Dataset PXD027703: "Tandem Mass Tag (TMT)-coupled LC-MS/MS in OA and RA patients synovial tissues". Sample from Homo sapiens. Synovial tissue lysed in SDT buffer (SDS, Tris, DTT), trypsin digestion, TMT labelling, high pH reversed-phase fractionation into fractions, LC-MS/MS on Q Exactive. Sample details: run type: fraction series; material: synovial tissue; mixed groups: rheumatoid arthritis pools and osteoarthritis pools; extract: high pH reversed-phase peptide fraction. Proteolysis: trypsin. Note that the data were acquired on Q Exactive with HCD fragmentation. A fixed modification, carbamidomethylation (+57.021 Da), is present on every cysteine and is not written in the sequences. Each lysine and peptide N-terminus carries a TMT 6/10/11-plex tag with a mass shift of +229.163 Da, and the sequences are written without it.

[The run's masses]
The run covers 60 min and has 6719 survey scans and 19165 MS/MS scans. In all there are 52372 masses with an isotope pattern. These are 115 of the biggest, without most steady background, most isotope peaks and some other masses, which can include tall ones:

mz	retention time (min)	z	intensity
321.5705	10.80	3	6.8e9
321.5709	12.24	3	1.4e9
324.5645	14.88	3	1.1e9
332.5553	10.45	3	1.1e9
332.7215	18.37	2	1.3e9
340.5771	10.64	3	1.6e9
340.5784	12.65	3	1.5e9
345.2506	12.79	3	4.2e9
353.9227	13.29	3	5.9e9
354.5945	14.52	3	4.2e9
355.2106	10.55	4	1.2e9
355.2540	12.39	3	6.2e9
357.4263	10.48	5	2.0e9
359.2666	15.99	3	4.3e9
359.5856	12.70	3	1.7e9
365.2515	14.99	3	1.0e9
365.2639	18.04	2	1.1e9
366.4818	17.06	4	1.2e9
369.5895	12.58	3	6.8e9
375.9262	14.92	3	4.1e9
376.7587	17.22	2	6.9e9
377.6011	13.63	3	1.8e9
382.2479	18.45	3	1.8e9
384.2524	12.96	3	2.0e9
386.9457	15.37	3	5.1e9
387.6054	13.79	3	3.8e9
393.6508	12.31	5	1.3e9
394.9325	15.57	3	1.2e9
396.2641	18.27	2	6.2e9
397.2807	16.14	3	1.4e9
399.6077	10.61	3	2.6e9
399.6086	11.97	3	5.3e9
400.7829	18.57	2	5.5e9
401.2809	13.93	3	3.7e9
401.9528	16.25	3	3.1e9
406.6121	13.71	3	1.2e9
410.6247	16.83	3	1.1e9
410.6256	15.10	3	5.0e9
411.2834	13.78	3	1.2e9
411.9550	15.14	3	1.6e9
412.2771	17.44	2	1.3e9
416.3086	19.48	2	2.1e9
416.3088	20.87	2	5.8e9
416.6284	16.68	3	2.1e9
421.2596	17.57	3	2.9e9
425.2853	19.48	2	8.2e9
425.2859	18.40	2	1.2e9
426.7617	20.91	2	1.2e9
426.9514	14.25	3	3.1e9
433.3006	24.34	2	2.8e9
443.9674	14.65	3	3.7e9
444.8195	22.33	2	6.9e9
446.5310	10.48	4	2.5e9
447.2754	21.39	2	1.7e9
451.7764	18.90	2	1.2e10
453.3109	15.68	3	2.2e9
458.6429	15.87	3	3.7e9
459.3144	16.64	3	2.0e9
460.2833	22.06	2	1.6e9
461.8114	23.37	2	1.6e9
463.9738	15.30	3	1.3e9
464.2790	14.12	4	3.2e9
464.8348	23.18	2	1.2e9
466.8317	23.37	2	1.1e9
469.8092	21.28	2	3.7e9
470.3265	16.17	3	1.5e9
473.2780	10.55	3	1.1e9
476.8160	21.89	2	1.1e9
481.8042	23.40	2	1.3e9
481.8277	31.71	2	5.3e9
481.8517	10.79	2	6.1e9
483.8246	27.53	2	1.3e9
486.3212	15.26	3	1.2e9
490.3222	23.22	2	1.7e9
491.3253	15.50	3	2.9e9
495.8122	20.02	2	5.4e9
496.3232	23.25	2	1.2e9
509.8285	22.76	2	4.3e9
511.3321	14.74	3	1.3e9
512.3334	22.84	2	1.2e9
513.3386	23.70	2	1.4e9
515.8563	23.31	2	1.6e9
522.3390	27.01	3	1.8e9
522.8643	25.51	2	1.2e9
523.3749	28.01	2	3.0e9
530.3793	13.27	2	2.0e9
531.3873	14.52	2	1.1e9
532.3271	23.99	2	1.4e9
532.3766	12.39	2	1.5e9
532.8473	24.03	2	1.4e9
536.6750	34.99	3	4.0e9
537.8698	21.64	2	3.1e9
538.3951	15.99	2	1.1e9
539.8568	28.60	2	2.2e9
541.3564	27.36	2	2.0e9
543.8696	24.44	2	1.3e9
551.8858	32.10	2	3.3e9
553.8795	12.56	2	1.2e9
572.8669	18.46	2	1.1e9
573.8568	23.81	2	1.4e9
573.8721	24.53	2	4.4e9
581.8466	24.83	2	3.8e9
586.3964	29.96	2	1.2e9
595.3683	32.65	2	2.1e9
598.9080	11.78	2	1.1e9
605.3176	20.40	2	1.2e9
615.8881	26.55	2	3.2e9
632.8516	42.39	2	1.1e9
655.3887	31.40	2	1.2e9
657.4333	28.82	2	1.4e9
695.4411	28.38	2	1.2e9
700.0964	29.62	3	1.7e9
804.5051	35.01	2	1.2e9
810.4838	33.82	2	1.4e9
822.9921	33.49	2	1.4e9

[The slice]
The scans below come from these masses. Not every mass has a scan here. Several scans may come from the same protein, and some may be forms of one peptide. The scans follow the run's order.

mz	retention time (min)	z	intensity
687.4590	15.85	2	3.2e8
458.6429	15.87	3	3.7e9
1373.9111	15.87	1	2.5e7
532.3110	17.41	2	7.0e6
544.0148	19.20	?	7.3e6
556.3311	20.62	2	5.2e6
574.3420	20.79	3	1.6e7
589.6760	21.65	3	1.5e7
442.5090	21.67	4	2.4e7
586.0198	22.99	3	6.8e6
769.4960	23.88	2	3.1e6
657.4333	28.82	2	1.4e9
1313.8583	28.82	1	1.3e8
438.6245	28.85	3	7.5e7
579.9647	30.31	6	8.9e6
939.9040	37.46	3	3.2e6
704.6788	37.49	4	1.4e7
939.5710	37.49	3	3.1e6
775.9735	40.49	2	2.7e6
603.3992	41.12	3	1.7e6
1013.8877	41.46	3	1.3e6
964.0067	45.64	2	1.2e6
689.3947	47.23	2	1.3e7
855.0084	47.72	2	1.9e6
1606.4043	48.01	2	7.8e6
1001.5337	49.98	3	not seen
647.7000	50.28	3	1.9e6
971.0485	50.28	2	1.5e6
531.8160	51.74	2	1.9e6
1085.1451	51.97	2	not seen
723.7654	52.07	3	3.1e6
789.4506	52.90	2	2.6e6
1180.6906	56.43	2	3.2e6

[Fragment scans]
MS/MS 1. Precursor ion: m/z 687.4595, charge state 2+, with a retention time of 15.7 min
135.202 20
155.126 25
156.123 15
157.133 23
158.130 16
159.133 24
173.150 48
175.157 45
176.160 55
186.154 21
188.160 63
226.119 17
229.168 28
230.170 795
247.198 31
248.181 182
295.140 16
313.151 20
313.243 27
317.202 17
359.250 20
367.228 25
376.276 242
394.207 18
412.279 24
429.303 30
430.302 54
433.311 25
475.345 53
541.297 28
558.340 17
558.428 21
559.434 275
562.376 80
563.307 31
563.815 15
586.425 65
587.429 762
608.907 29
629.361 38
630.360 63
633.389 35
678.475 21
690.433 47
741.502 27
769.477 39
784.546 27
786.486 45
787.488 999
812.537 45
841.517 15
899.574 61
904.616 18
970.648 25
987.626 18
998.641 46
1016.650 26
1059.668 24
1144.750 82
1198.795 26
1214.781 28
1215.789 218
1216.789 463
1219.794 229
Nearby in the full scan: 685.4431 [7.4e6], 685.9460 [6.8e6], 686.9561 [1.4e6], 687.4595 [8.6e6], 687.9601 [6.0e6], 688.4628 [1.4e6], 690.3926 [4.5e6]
Peak annotations: 376.276 is y1+ +K | 475.345 is y2+ +V | 562.376 is y3+ +S | 690.433 is y5+ +GA | 787.488 is y6+ +P | 587.429 is b1+ +K | 741.502 is b3+ +PG | 812.537 is b4+ +A | 899.574 is b5+ +S | 998.641 is b6+ +V | 359.250 is y1-NH3+ | 769.477 is y6-H2O+ | 559.434 is a1+ | 784.546 is a4+ | 970.648 is a6+ | 226.119 is internal PGA | 313.151 is internal PGAS | 230.170 is cleaved tag
Candidate: KPGASVK
Probability: 99%

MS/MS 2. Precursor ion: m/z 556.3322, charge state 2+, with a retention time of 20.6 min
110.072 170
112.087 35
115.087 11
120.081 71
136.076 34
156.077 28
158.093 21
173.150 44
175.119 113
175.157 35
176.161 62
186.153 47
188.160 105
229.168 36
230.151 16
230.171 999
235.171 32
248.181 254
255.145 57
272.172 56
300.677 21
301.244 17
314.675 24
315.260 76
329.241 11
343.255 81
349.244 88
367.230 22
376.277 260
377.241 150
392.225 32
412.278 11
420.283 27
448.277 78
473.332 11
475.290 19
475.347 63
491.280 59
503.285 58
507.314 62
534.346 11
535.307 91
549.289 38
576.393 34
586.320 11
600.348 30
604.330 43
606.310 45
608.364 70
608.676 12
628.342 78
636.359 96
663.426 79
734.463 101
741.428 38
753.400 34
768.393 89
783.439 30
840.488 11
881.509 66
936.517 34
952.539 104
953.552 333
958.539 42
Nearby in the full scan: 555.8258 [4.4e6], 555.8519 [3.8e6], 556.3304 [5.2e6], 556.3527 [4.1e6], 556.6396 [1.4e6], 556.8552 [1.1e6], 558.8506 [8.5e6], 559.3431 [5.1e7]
Peak annotations: 175.119 is y1+ +R | 272.172 is y2+ +P | 377.241 is b1+ +F | 491.280 is b2+ +N | 628.342 is b3+ +H | 741.428 is b4+ +L | 840.488 is b5+ +V | 158.093 is y1-NH3+ | 255.145 is y2-NH3+ | 349.244 is a1+ | 600.348 is a3+ | 110.072 is immonium H | 112.087 is immonium R-NH3 | 120.081 is immonium F | 230.171 is cleaved tag
Candidate: FNHLVPR
Probability: 99%

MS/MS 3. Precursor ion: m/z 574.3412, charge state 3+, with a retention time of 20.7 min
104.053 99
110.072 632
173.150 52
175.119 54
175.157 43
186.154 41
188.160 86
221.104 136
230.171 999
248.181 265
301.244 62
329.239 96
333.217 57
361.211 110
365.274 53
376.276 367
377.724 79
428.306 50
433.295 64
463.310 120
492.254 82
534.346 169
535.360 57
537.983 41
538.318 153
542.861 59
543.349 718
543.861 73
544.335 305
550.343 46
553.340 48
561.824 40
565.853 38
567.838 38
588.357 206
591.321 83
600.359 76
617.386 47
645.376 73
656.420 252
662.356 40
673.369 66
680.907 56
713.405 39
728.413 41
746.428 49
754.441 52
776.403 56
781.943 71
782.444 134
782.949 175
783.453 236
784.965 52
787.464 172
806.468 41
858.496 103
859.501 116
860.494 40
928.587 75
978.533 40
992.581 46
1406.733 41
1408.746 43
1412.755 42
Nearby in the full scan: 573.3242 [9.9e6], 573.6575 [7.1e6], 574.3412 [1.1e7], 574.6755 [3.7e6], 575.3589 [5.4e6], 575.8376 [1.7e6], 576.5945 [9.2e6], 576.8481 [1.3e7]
Peak annotations: 376.276 is y1+ +K | 588.357 is y3+ +PD | 565.853 is y6++ +ANK | 680.907 is y8++ +MV | 361.211 is b1+ +M | 492.254 is b2+ +M | 591.321 is b3+ +V | 662.356 is b4+ +A | 776.403 is b5+ +N | 673.369 is b8++ +KPD | 928.587 is y4-NH3+ | 333.217 is a1+ | 104.053 is immonium M | 230.171 is cleaved tag
Candidate: MMVANKPDK
Probability: 99%

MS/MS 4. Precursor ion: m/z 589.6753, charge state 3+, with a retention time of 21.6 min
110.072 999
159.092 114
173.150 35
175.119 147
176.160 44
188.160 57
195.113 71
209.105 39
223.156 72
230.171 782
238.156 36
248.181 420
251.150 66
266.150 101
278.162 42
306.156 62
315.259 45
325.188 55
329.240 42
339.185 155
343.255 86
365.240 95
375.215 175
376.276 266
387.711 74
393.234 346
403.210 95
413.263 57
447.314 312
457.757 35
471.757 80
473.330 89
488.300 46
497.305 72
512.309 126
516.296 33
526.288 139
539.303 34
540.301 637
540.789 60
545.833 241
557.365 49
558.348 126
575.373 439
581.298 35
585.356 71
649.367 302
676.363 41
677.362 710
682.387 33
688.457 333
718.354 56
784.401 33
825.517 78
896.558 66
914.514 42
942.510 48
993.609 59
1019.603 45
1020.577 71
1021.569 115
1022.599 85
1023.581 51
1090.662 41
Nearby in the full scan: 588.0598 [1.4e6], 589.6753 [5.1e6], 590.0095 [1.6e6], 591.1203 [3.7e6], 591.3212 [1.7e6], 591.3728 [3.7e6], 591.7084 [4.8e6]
Peak annotations: 376.276 is y1+ +K | 447.314 is y2+ +A | 575.373 is y3+ +Q | 688.457 is y4+ +L | 825.517 is y5+ +H | 413.263 is y5++ | 896.558 is y6+ +A | 993.609 is y7+ +P | 497.305 is y7++ | 1090.662 is y8+ +P | 545.833 is y8++ | 393.234 is b1+ +Y | 540.301 is b2+ +F | 677.362 is b3+ +H | 339.185 is b3++ | 387.711 is b4++ +P | 942.510 is b6+ +PA | 471.757 is b6++ | 557.365 is y3-H2O+ | 558.348 is y3-NH3+ | 365.240 is a1+ | 512.309 is a2+ | 649.367 is a3+ | 914.514 is a6+ | 195.113 is internal PP | 209.105 is internal AH | 223.156 is internal HL-CO | 251.150 is internal HL | 266.150 is internal PPA | 306.156 is internal PAH | 403.210 is internal HPPA | 516.296 is internal PPAHL | 110.072 is immonium H | 230.171 is cleaved tag
Candidate: YFHPPAHLQAK
Probability: 99%

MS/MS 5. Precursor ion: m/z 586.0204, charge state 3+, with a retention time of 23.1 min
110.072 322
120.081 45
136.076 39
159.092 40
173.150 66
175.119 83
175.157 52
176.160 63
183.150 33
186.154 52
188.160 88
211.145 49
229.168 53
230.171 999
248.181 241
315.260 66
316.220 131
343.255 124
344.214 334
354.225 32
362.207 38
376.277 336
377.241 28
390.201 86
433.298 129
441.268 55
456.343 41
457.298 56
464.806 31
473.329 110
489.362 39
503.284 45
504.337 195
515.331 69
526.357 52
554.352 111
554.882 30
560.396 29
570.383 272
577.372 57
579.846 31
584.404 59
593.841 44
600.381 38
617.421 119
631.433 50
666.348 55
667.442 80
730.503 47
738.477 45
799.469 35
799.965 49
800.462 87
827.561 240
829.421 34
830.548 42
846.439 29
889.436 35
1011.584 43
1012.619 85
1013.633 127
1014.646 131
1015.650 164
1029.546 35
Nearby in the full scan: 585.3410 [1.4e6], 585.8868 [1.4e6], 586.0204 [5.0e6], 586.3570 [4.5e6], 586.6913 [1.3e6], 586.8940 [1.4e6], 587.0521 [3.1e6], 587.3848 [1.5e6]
Peak annotations: 376.277 is y1+ +K | 473.329 is y2+ +P | 570.383 is y3+ +P | 390.201 is b1+ +C | 503.284 is b2+ +I | 666.348 is b3+ +Y | 829.421 is b4+ +Y | 593.841 is b5++ +K | 362.207 is a1+ | 136.076 is immonium Y | 230.171 is cleaved tag
Candidate: CIYYKPPK
Probability: 99%
Further peaks fit a co-eluting peptide: NPLIAGK (2+, m/z 585.89): 433.298 is y2+ | 441.268 is b2+ | 504.337 is y3+ | 554.352 is b3+ | 617.421 is y4+ | 730.503 is y5+ | 738.477 is b5+ | 827.561 is y6+

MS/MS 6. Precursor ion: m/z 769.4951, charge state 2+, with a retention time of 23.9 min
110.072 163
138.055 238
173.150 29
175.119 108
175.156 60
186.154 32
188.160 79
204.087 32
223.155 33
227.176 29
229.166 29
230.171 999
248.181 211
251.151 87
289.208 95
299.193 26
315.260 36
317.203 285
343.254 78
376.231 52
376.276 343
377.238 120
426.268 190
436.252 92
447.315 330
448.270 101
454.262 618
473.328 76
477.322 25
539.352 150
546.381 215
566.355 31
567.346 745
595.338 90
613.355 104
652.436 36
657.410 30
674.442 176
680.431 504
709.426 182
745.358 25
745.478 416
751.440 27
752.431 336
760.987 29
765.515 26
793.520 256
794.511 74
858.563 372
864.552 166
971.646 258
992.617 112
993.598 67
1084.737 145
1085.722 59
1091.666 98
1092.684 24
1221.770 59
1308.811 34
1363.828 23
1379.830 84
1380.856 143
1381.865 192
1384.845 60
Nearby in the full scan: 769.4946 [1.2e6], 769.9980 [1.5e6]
Peak annotations: 376.276 is y1+ +K | 447.315 is y2+ +A | 546.381 is y3+ +V | 674.442 is y4+ +Q | 745.478 is y5+ +A | 858.563 is y6+ +I | 971.646 is y7+ +I | 1084.737 is y8+ +L | 317.203 is b1+ +S | 454.262 is b2+ +H | 567.346 is b3+ +L | 680.431 is b4+ +I | 793.520 is b5+ +I | 864.552 is b6+ +A | 992.617 is b7+ +Q | 657.410 is y4-NH3+ | 436.252 is b2-H2O+ | 289.208 is a1+ | 426.268 is a2+ | 539.352 is a3+ | 652.436 is a4+ | 765.515 is a5+ | 760.987 is precursor-NH3++ | 223.155 is internal HL-CO | 227.176 is internal LI | 251.151 is internal HL | 477.322 is internal HLII | 110.072 is immonium H | 230.171 is cleaved tag
Candidate: SHLIIAQVAK
Probability: 99%

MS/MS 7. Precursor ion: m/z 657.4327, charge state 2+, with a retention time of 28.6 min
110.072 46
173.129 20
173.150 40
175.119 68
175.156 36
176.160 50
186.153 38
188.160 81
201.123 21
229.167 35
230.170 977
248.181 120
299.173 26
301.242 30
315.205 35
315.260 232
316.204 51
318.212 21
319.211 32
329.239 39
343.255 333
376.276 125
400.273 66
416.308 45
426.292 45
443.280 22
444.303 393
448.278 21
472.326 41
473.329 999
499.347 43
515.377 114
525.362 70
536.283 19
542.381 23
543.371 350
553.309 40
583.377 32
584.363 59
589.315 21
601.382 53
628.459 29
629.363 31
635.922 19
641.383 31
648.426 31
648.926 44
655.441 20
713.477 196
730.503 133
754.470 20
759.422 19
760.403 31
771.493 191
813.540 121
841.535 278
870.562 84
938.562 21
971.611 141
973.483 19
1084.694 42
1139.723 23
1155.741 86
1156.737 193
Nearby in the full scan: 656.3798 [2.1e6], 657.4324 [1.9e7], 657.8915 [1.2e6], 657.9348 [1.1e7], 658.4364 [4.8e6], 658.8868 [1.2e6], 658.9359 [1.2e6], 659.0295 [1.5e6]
Peak annotations: 376.276 is y1+ +K | 473.329 is y2+ +P | 601.382 is y3+ +Q | 771.493 is y5+ +GL | 583.377 is y3-H2O+ | 584.363 is y3-NH3+ | 754.470 is y5-NH3+ | 648.426 is precursor-NH3++ | 299.173 is internal GLQ | 230.170 is cleaved tag | 648.926 is precursor-NH3++ iso1
Candidate: RRGLQPK as its M+1 isotope
Probability: 85%
Competing matches: another sequence or form [15%]

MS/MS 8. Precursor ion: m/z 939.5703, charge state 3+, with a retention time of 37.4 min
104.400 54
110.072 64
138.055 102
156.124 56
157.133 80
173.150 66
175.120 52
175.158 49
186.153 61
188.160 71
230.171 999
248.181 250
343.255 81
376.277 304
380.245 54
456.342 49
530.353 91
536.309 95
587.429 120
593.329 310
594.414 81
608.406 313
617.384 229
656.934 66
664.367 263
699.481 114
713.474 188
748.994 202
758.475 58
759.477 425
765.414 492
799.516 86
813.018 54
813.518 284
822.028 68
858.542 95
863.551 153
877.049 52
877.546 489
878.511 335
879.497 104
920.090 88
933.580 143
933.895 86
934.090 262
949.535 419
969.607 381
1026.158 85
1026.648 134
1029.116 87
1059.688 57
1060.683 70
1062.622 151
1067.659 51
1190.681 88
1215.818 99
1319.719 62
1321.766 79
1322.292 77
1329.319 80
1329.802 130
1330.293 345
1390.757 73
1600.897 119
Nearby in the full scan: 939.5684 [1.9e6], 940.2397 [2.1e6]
Peak annotations: 376.277 is y1+ +K | 536.309 is y2+ +C | 593.329 is y3+ +G | 664.367 is y4+ +A | 765.414 is y5+ +T | 949.535 is y7+ +AI | 1062.622 is y8+ +I | 1190.681 is y9+ +Q | 1319.719 is y10+ +E | 1390.757 is y11+ +A | 1600.897 is y13+ +PL | 1029.116 is y15++ +VK | 587.429 is b1+ +K | 759.477 is b3+ +GD | 380.245 is b3++ | 858.542 is b4+ +V | 608.406 is b5++ +K | 656.934 is b6++ +P | 713.474 is b7++ +L | 748.994 is b8++ +A | 813.518 is b9++ +E | 877.546 is b10++ +Q | 934.090 is b11++ +I | 969.607 is b12++ +A | 1067.659 is b14-H2O++ | 230.171 is cleaved tag
Candidate: KGDVKPLAEQIAITAGCK as its M+1 isotope
Probability: 99%

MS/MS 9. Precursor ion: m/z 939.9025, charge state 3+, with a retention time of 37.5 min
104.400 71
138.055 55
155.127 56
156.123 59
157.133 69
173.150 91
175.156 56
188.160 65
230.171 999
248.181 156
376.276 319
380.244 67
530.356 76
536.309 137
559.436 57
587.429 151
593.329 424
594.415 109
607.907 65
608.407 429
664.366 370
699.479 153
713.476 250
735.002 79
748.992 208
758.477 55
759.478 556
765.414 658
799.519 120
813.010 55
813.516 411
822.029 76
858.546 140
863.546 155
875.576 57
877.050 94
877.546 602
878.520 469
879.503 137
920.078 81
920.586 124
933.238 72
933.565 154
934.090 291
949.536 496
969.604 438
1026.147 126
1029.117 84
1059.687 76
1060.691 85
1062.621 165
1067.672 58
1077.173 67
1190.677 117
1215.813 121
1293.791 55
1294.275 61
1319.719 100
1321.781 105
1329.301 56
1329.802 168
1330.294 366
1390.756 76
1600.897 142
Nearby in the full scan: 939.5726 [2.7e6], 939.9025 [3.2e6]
Peak annotations: 376.276 is y1+ +K | 536.309 is y2+ +C | 593.329 is y3+ +G | 664.366 is y4+ +A | 765.414 is y5+ +T | 949.536 is y7+ +AI | 1062.621 is y8+ +I | 1190.677 is y9+ +Q | 1319.719 is y10+ +E | 1390.756 is y11+ +A | 1600.897 is y13+ +PL | 1029.117 is y15++ +VK | 587.429 is b1+ +K | 759.478 is b3+ +GD | 380.244 is b3++ | 858.546 is b4+ +V | 1215.813 is b5+ +K | 608.407 is b5++ | 713.476 is b7++ +PL | 748.992 is b8++ +A | 813.516 is b9++ +E | 877.546 is b10++ +Q | 934.090 is b11++ +I | 969.604 is b12++ +A | 1026.147 is b13++ +I | 1067.672 is b14-H2O++ | 559.436 is a1+ | 933.238 is precursor-H2O+++ | 933.565 is precursor-NH3+++ | 230.171 is cleaved tag
Candidate: KGDVKPLAEQIAITAGCK as its M+2 isotope
Probability: 99%

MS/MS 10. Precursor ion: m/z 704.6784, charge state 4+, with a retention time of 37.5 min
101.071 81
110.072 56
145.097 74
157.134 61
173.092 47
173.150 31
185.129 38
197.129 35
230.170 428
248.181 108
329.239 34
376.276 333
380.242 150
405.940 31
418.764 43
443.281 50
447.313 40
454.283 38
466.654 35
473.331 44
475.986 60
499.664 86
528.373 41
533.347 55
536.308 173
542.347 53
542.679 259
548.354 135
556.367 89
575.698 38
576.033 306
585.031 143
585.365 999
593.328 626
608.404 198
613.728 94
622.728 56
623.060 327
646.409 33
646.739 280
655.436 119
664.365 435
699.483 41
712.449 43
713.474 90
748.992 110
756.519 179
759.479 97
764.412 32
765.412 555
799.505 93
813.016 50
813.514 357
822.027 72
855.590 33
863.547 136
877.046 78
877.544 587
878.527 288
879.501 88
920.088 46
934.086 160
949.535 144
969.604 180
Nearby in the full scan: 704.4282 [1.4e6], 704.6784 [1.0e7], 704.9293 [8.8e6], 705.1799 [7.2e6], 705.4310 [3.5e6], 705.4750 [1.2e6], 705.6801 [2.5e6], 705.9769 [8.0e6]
Peak annotations: 376.276 is y1+ +K | 536.308 is y2+ +C | 593.328 is y3+ +G | 664.365 is y4+ +A | 765.412 is y5+ +T | 949.535 is y7+ +AI | 759.479 is b3+ +KGD | 380.242 is b3++ | 608.404 is b5++ +VK | 405.940 is b5+++ | 713.474 is b7++ +PL | 475.986 is b7+++ | 748.992 is b8++ +A | 499.664 is b8+++ | 813.514 is b9++ +E | 542.679 is b9+++ | 877.544 is b10++ +Q | 585.365 is b10+++ | 934.086 is b11++ +I | 623.060 is b11+++ | 969.604 is b12++ +A | 646.739 is b12+++ | 145.097 is internal TA-CO | 157.134 is internal LA-CO | 173.092 is internal TA | 185.129 is internal LA | 101.071 is immonium Q | 230.170 is cleaved tag
Candidate: KGDVKPLAEQIAITAGCK
Probability: 99%

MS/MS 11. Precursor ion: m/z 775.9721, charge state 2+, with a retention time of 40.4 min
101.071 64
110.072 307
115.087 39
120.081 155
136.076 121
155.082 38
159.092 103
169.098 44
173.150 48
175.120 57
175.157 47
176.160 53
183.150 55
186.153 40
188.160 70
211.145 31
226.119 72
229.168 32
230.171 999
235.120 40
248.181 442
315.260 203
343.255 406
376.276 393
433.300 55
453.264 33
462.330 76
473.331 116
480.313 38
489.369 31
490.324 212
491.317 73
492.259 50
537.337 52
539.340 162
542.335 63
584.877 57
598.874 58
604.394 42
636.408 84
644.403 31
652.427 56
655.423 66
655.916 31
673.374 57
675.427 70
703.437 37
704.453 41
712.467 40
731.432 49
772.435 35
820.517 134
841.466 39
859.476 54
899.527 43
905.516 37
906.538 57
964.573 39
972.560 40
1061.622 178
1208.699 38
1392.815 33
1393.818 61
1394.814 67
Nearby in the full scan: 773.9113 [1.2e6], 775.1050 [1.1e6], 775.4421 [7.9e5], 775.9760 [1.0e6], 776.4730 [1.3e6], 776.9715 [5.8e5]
Peak annotations: 376.276 is y1+ +K | 539.340 is y2+ +Y | 652.427 is y3+ +I | 820.517 is y5+ +PA | 964.573 is y7+ +GS | 1061.622 is y8+ +P | 1208.699 is y9+ +F | 343.255 is b1+ +L | 490.324 is b2+ +F | 644.403 is b4+ +PG | 731.432 is b5+ +S | 899.527 is b7+ +PA | 315.260 is a1+ | 462.330 is a2+ | 703.437 is a5+ | 120.081 is immonium F | 136.076 is immonium Y | 230.171 is cleaved tag
Candidate: LFPGSPAIYK
Probability: 99%

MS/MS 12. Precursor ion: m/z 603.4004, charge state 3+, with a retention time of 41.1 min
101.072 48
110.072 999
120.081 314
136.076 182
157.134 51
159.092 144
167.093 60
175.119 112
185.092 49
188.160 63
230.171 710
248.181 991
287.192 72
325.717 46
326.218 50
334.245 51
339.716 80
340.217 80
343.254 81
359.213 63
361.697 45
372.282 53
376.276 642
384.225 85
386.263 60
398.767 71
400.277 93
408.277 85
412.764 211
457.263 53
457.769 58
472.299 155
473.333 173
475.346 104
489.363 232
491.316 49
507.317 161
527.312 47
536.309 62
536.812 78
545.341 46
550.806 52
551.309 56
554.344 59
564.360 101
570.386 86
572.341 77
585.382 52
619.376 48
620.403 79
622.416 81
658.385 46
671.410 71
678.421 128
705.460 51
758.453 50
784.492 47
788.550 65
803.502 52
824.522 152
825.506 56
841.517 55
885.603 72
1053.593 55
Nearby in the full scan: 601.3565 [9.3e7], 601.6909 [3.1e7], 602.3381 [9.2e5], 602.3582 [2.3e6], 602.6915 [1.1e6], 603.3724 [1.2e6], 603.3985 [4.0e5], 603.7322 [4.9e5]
Peak annotations: 376.276 is y1+ +K | 489.363 is y2+ +L | 788.550 is y5+ +SVI | 885.603 is y6+ +P | 824.522 is b5+ | 412.764 is b5++ | 554.344 is b8++ +VPS | 386.263 is y5-NH3++ | 545.341 is b8-H2O++ | 230.171 is cleaved tag
Candidate: RLPVEVPSVILK
Probability: 98%

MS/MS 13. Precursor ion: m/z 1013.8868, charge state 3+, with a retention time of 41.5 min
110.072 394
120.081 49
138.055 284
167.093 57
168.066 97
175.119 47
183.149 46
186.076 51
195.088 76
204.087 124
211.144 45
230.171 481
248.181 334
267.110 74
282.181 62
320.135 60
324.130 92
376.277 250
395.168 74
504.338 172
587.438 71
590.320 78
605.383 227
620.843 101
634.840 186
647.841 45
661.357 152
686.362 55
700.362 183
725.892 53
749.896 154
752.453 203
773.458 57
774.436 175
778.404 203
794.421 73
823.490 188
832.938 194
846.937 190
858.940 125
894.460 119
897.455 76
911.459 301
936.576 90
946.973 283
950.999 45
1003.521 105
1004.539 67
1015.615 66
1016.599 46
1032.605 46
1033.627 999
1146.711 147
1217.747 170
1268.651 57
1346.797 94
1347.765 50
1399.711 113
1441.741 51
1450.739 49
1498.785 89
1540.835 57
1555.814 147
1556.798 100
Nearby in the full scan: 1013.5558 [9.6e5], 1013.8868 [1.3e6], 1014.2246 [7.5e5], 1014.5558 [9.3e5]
Peak annotations: 376.277 is y1+ +K | 504.338 is y2+ +Q | 605.383 is y3+ +T | 752.453 is y4+ +F | 823.490 is y5+ +A | 936.576 is y6+ +L | 1033.627 is y7+ +P | 1146.711 is y8+ +L | 1217.747 is y9+ +A | 1346.797 is y10+ +E | 634.840 is b7++ | 1399.711 is b8+ +M | 700.362 is b8++ | 1498.785 is b9+ +V | 749.896 is b9++ | 1555.814 is b10+ +G | 778.404 is b10++ | 846.937 is b11++ +H | 911.459 is b12++ +E | 946.973 is b13++ +A | 1003.521 is b14++ +L | 1015.615 is y7-H2O+ | 1016.599 is y7-NH3+ | 167.093 is internal GH-CO | 183.149 is internal LP-CO | 195.088 is internal GH | 211.144 is internal LP | 267.110 is internal HE | 282.181 is internal ALP | 324.130 is internal GHE | 395.168 is internal GHEA | 110.072 is immonium H | 120.081 is immonium F | 230.171 is cleaved tag
Candidate: KGETFSCMVGHEALPLAFTQK as its M+1 isotope
Probability: 99%

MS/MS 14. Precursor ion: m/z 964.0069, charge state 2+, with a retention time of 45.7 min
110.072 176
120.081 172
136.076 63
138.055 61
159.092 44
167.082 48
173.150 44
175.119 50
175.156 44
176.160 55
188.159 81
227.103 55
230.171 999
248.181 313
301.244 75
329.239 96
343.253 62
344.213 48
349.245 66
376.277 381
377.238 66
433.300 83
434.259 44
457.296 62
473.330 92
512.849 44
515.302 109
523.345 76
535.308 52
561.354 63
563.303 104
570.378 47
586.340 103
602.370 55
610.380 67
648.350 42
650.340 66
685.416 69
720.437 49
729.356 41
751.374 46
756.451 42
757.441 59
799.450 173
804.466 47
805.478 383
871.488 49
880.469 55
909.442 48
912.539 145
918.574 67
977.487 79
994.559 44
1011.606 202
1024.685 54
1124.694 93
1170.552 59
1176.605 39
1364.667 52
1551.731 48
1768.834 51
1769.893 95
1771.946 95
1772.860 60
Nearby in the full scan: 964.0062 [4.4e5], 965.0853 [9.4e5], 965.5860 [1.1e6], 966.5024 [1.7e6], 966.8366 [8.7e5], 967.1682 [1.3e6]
Peak annotations: 376.277 is y1+ +K | 523.345 is y2+ +F | 610.380 is y3+ +S | 757.441 is y4+ +F | 871.488 is y5+ +N | 1176.605 is y8+ +TGF | 377.238 is b1+ +F | 434.259 is b2+ +G | 563.303 is b3+ +E | 650.340 is b4+ +S | 751.374 is b5+ +T | 909.442 is b7+ +TG | 1170.552 is b9+ +FN | 1551.731 is b12+ +FSF | 349.245 is a1+ | 535.308 is a3+ | 120.081 is immonium F | 230.171 is cleaved tag
Candidate: FGESTTGFNFSFK
Probability: 99%

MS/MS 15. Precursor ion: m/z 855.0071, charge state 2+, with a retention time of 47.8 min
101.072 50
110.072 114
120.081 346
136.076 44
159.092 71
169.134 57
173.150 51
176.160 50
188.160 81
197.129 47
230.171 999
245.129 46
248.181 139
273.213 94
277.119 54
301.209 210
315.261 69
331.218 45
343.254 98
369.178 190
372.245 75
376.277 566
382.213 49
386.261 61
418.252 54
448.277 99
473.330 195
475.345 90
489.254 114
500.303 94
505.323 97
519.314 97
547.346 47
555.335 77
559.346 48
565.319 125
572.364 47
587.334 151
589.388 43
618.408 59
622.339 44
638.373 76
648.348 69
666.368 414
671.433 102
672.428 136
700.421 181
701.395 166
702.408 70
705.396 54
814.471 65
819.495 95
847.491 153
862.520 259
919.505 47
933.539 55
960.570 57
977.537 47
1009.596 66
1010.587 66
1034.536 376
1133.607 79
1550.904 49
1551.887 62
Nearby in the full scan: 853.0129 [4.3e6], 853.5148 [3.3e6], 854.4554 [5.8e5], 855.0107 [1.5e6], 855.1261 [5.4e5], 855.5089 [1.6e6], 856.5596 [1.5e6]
Peak annotations: 376.277 is y1+ +K | 505.323 is y2+ +E | 618.408 is y3+ +I | 862.520 is y5+ +PF | 1009.596 is y6+ +F | 301.209 is b1+ +A | 372.245 is b2+ +A | 500.303 is b3+ +Q | 587.334 is b4+ +S | 700.421 is b5+ +L | 847.491 is b6+ +F | 273.213 is a1+ | 672.428 is a5+ | 819.495 is a6+ | 101.072 is immonium Q | 120.081 is immonium F | 230.171 is cleaved tag
Candidate: AAQSLFPFIEK
Probability: 99%

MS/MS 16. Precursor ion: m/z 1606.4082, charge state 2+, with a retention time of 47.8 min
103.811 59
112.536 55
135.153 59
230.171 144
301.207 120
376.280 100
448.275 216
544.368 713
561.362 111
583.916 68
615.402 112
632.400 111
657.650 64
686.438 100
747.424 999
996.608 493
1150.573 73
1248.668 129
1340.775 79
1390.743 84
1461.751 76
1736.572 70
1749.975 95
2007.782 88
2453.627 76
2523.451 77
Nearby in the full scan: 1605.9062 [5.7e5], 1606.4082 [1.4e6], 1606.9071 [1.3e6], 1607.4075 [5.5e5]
Peak annotations: 376.280 is y1+ +K | 544.368 is y3+ +PA | 615.402 is y4+ +A | 686.438 is y5+ +A | 996.608 is y9+ | 1340.775 is y13+ | 1749.975 is y18+ | 301.207 is b1+ +A | 448.275 is b2+ +F | 561.362 is b3+ +L | 632.400 is b4+ +A | 747.424 is b5+ +D | 1248.668 is b10+ | 1390.743 is b12+ +AA | 230.171 is cleaved tag
Candidate: AFLADPSAFVAAAPVAAATTAAPAAAAAPAK as its M+1 isotope
Probability: 90%

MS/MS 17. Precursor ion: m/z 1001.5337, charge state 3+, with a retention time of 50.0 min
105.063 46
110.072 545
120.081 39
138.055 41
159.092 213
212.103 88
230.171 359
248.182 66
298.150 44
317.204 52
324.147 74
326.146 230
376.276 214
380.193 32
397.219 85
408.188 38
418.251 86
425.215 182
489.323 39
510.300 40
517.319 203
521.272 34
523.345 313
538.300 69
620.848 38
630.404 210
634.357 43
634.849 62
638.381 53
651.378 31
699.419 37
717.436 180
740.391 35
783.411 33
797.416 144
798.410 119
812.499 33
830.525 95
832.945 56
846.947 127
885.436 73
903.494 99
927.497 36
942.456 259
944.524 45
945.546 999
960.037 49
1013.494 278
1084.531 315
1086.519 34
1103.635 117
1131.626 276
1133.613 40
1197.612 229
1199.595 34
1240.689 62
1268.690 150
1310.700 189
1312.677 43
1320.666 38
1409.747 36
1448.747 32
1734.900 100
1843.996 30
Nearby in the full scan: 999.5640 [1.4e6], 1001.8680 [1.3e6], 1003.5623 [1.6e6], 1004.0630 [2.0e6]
Peak annotations: 376.276 is y1+ +K | 523.345 is y2+ +F | 798.410 is y4+ +CD | 885.436 is y5+ +S | 942.456 is y6+ +G | 1013.494 is y7+ +A | 1084.531 is y8+ +A | 1197.612 is y9+ +L | 1310.700 is y10+ +L | 1734.900 is y14+ | 317.204 is b1+ +S | 418.251 is b2+ +T | 517.319 is b3+ +V | 630.404 is b4+ +L | 717.436 is b5+ +S | 830.525 is b6+ +L | 945.546 is b7+ +D | 1131.626 is b8+ +W | 1268.690 is b9+ +H | 634.849 is b9++ | 740.391 is b11++ +PN | 797.416 is b12++ +N | 846.947 is b13++ +V | 903.494 is b14++ +L | 960.037 is b15++ +L | 699.419 is b5-H2O+ | 489.323 is a3+ | 1103.635 is a8+ | 1240.689 is a9+ | 212.103 is internal PN | 324.147 is internal WH | 326.146 is internal PNN | 425.215 is internal PNNV | 538.300 is internal PNNVL | 110.072 is immonium H | 120.081 is immonium F | 159.092 is immonium W | 230.171 is cleaved tag
Candidate: STVLSLDWHPNNVLLAAGSCDFK
Probability: 99%

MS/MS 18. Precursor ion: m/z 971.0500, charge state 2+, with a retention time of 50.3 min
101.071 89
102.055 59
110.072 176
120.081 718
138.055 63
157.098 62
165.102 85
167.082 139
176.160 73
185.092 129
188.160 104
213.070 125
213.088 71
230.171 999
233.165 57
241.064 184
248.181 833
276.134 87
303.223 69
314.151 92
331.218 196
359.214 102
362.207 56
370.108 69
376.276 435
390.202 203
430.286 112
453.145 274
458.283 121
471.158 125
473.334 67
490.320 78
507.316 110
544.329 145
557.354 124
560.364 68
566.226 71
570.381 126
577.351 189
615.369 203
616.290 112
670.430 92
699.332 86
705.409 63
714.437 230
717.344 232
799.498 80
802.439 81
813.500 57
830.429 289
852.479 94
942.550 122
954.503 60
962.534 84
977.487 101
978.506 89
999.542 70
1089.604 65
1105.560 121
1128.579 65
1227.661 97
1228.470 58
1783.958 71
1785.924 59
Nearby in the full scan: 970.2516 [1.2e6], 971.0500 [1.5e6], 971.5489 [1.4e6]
Peak annotations: 376.276 is y1+ +K | 490.320 is y2+ +N | 577.351 is y3+ +S | 705.409 is y4+ +Q | 852.479 is y5+ +F | 999.542 is y6+ +F | 1128.579 is y7+ +E | 1227.661 is y8+ +V | 331.218 is b1+ +T | 430.286 is b2+ +V | 544.329 is b3+ +N | 615.369 is b4+ +A | 714.437 is b5+ +V | 813.500 is b6+ +V | 942.550 is b7+ +E | 1089.604 is b8+ +F | 303.223 is a1+ | 962.534 is precursor-NH3++ | 101.071 is immonium Q | 102.055 is immonium E | 120.081 is immonium F | 230.171 is cleaved tag
Candidate: TVNAVVEFFQSNK
Probability: 99%

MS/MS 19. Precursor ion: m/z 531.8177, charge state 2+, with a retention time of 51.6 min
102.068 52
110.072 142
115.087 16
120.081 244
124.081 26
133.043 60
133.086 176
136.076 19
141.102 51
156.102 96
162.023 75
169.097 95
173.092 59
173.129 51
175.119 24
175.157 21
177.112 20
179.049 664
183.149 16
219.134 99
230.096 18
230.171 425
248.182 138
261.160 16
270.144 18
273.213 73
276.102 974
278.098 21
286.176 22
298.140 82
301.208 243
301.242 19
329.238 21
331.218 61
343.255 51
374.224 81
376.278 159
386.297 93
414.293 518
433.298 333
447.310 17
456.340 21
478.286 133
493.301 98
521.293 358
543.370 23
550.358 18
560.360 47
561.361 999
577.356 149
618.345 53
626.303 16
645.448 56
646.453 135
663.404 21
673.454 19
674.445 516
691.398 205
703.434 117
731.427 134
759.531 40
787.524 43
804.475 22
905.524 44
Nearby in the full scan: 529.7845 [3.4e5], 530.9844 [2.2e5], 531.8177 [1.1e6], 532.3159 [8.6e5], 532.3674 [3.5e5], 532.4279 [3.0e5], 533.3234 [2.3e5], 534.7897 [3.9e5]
Peak annotations: 179.049 is y1+ +C | 276.102 is y2+ +P | 301.208 is b1+ +A | 414.293 is b2+ +L | 561.361 is b3+ +F | 674.445 is b4+ +L | 787.524 is b5+ +L | 273.213 is a1+ | 386.297 is a2+ | 646.453 is a4+ | 759.531 is a5+ | 261.160 is internal LF | 120.081 is immonium F | 133.043 is immonium C(cam) | 230.171 is cleaved tag
Candidate: ALFLLPC
Probability: 98%

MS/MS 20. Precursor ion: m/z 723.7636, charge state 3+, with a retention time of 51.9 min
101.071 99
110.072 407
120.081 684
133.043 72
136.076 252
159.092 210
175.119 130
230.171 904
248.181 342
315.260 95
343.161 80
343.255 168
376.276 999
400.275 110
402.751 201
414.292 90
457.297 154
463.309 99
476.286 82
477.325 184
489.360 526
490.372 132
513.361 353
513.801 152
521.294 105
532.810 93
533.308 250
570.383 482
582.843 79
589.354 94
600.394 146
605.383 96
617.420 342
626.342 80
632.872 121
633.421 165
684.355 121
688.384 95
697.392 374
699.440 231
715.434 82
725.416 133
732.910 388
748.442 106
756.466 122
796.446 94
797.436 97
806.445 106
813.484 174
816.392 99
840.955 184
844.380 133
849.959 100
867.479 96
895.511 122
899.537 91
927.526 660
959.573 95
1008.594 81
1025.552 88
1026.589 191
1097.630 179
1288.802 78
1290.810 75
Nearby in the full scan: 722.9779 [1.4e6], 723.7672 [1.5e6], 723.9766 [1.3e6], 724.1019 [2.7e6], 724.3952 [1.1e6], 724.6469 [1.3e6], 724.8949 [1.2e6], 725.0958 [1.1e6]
Peak annotations: 376.276 is y1+ +K | 489.360 is y2+ +I | 617.420 is y3+ +Q | 959.573 is y6+ +DNL | 343.255 is b1+ +L | 400.275 is b2+ +G | 513.361 is b3+ +I | 699.440 is b4+ +W | 756.466 is b5+ +G | 813.484 is b6+ +G | 927.526 is b7+ +N | 1026.589 is b8+ +V | 1097.630 is b9+ +A | 600.394 is y3-NH3+ | 315.260 is a1+ | 899.537 is a7+ | 343.161 is internal LDN | 101.071 is immonium Q | 159.092 is immonium W | 230.171 is cleaved tag
Candidate: LGIWGGNVALDNLQIK
Probability: 99%

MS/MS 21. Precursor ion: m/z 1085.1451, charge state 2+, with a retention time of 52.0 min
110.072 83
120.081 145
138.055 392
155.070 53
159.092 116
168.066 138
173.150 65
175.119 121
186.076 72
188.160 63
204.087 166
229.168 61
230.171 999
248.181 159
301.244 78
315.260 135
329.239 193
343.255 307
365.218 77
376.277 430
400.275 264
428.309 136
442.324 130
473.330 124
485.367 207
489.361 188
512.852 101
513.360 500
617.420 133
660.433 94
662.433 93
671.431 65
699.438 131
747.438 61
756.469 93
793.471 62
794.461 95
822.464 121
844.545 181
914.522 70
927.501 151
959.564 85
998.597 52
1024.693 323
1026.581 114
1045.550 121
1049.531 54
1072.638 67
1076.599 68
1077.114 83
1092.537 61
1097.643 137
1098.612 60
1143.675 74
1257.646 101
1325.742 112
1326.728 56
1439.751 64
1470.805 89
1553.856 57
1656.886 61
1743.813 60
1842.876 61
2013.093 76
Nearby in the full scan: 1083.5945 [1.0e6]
The same neutral mass as scan 20, at another charge and at about the same time. The peaks in common include scan 20's b4+, b5+, b8+, b9+, y1+, y2+, y3+ and y6+.
Peak annotations: 376.277 is y1+ +K | 489.361 is y2+ +I | 617.420 is y3+ +Q | 844.545 is y5+ +NL | 959.564 is y6+ +D | 343.255 is b1+ +L | 400.275 is b2+ +G | 513.360 is b3+ +I | 699.438 is b4+ +W | 756.469 is b5+ +G | 1026.581 is b8+ +GNV | 1097.643 is b9+ +A | 1325.742 is b11+ +LD | 315.260 is a1+ | 485.367 is a3+ | 998.597 is a8+ | 159.092 is immonium W | 230.171 is cleaved tag
Candidate: LGIWGGNVALDNLQIK
Probability: 99%

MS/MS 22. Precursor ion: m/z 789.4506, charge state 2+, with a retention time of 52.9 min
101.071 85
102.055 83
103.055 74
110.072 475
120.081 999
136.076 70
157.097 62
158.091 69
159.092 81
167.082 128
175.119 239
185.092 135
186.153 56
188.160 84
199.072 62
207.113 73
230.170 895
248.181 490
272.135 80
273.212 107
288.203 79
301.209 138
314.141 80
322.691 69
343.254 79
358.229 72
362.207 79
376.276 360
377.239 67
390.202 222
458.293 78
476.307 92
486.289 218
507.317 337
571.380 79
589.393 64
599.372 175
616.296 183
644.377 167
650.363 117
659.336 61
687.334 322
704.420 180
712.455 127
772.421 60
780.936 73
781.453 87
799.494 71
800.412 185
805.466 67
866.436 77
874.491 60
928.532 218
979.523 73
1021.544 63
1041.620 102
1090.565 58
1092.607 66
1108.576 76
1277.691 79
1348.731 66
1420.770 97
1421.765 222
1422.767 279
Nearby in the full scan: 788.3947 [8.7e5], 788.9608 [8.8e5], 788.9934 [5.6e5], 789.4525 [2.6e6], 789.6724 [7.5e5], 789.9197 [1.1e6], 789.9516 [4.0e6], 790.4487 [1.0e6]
Peak annotations: 175.119 is y1+ +R | 650.363 is y5+ | 866.436 is y7+ +SE | 979.523 is y8+ +L | 1092.607 is y9+ +L | 1277.691 is y11+ +GQ | 301.209 is b1+ +A | 358.229 is b2+ +G | 486.289 is b3+ +Q | 599.372 is b4+ +L | 712.455 is b5+ +L | 799.494 is b6+ +S | 928.532 is b7+ +E | 1041.620 is b8+ +L | 158.091 is y1-NH3+ | 272.135 is y2-NH3+ | 273.212 is a1+ | 458.293 is a3+ | 571.380 is a4+ | 780.936 is precursor-NH3++ | 362.207 is internal LFT | 390.202 is internal ELF | 101.071 is immonium Q | 102.055 is immonium E | 120.081 is immonium F | 230.170 is cleaved tag
Candidate: AGQLLSELFTNR
Probability: 95%

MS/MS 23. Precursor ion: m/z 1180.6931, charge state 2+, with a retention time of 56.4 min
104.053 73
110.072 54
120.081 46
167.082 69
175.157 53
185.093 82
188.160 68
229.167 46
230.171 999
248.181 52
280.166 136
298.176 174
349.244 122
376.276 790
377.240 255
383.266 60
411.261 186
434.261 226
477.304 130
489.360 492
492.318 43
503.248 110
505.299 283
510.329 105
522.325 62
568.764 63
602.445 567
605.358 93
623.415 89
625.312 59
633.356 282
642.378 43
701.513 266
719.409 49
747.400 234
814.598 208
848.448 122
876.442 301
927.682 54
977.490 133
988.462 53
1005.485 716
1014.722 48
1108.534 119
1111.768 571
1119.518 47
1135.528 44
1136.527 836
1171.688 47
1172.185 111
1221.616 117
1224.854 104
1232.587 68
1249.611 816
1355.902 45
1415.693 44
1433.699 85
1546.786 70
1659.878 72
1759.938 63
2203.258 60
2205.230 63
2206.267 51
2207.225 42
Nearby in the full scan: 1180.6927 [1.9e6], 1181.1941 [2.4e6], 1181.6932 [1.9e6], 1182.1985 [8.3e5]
Peak annotations: 376.276 is y1+ +K | 489.360 is y2+ +L | 602.445 is y3+ +L | 701.513 is y4+ +V | 814.598 is y5+ +L | 927.682 is y6+ +I | 1014.722 is y7+ +S | 1111.768 is y8+ +P | 1224.854 is y9+ +L | 1355.902 is y10+ +M | 377.240 is b1+ +F | 434.261 is b2+ +G | 505.299 is b3+ +A | 633.356 is b4+ +Q | 747.400 is b5+ +N | 876.442 is b6+ +E | 1005.485 is b7+ +E | 1136.527 is b8+ +M | 1249.611 is b9+ +L | 1433.699 is b11+ +PS | 1546.786 is b12+ +I | 1659.878 is b13+ +L | 988.462 is b7-NH3+ | 1232.587 is b9-NH3+ | 1415.693 is b11-H2O+ | 349.244 is a1+ | 477.304 is a3+ | 605.358 is a4+ | 719.409 is a5+ | 848.448 is a6+ | 977.490 is a7+ | 1108.534 is a8+ | 1221.616 is a9+ | 1171.688 is precursor-H2O++ | 1172.185 is precursor-NH3++ | 167.082 is internal PS-H2O | 185.093 is internal PS | 280.166 is internal LPS-H2O | 298.176 is internal LPS | 411.261 is internal LPSI | 510.329 is internal PSILV | 623.415 is internal PSILVL | 104.053 is immonium M | 120.081 is immonium F | 230.171 is cleaved tag
Candidate: FGAQNEEMLPSILVLLK
Probability: 99%

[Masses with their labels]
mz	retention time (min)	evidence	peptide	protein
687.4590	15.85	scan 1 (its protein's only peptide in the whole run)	KPGASVK	IGHV1-2 (or a close relative) (rests on one peptide)
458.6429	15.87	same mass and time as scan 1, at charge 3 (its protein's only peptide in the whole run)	KPGASVK	IGHV1-2 (or a close relative) (rests on one peptide)
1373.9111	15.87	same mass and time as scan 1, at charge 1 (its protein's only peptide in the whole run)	KPGASVK	IGHV1-2 (or a close relative) (rests on one peptide)
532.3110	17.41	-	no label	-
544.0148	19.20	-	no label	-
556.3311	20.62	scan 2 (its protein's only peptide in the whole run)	FNHLVPR	FNTB (rests on one peptide)
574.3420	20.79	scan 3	MMVANKPDK	SNX2
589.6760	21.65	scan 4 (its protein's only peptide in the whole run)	YFHPPAHLQAK	MBNL1 (or a close relative) (rests on one peptide)
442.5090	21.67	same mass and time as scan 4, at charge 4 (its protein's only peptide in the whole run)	YFHPPAHLQAK	MBNL1 (or a close relative) (rests on one peptide)
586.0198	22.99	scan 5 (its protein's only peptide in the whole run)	CIYYKPPK	LAIR1 (rests on one peptide)
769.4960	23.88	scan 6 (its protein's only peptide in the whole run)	SHLIIAQVAK	BTD (rests on one peptide)
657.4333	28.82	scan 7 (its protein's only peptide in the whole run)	RRGLQPK as its M+1 isotope	TBCC (rests on one peptide)
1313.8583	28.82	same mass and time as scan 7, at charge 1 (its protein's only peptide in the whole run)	RRGLQPK as its M+1 isotope	TBCC (rests on one peptide)
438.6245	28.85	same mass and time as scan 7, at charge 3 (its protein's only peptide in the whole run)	RRGLQPK as its M+1 isotope	TBCC (rests on one peptide)
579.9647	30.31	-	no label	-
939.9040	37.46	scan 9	KGDVKPLAEQIAITAGCK as its M+2 isotope	CES1
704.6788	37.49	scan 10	KGDVKPLAEQIAITAGCK	CES1
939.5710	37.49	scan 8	KGDVKPLAEQIAITAGCK as its M+1 isotope	CES1
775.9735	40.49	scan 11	LFPGSPAIYK	RANBP2 (or a close relative)
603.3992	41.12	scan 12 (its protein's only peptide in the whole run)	RLPVEVPSVILK	FAM120C (rests on one peptide)
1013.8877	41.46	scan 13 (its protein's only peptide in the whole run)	KGETFSCMVGHEALPLAFTQK as its M+1 isotope	Immunoglobulin alpha-2 heavy chain (P0DOX2) (or a close relative) (rests on one peptide)
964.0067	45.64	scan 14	FGESTTGFNFSFK	RANBP2
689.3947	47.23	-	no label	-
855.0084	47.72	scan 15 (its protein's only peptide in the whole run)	AAQSLFPFIEK	ASAP3 (rests on one peptide)
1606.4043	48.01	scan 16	AFLADPSAFVAAAPVAAATTAAPAAAAAPAK as its M+1 isotope	RPLP0
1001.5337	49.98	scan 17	STVLSLDWHPNNVLLAAGSCDFK	ARPC1B (or a close relative)
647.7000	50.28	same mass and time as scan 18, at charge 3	TVNAVVEFFQSNK	VPS13C
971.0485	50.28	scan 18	TVNAVVEFFQSNK	VPS13C
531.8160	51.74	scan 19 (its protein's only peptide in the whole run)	ALFLLPC	STEAP3 (or a close relative) (rests on one peptide)
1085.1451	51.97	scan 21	LGIWGGNVALDNLQIK	VPS13C
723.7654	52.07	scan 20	LGIWGGNVALDNLQIK	VPS13C
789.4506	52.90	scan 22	AGQLLSELFTNR	CES1 (or a close relative)
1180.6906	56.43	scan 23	FGAQNEEMLPSILVLLK	COPG1

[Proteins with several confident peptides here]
- Scans 8, 9, 10 and 22: 2 peptides of Liver carboxylesterase 1 (CES1, P23141). These scans cover residues 93-104 and 258-275 of its 567 residues. 1 of the peptides could also come from a close relative.
- Scans 11 and 14: 2 peptides of E3 SUMO-protein ligase RanBP2 (RANBP2, P49792). These scans cover residues 124-133 and 2260-2272 of its 3224 residues. 1 of the peptides could also come from a close relative.
- Scans 18, 20 and 21: 2 peptides of Intermembrane lipid transfer protein VPS13C (VPS13C, Q709C8). These scans cover residues 29-44 and 640-652 of its 3753 residues.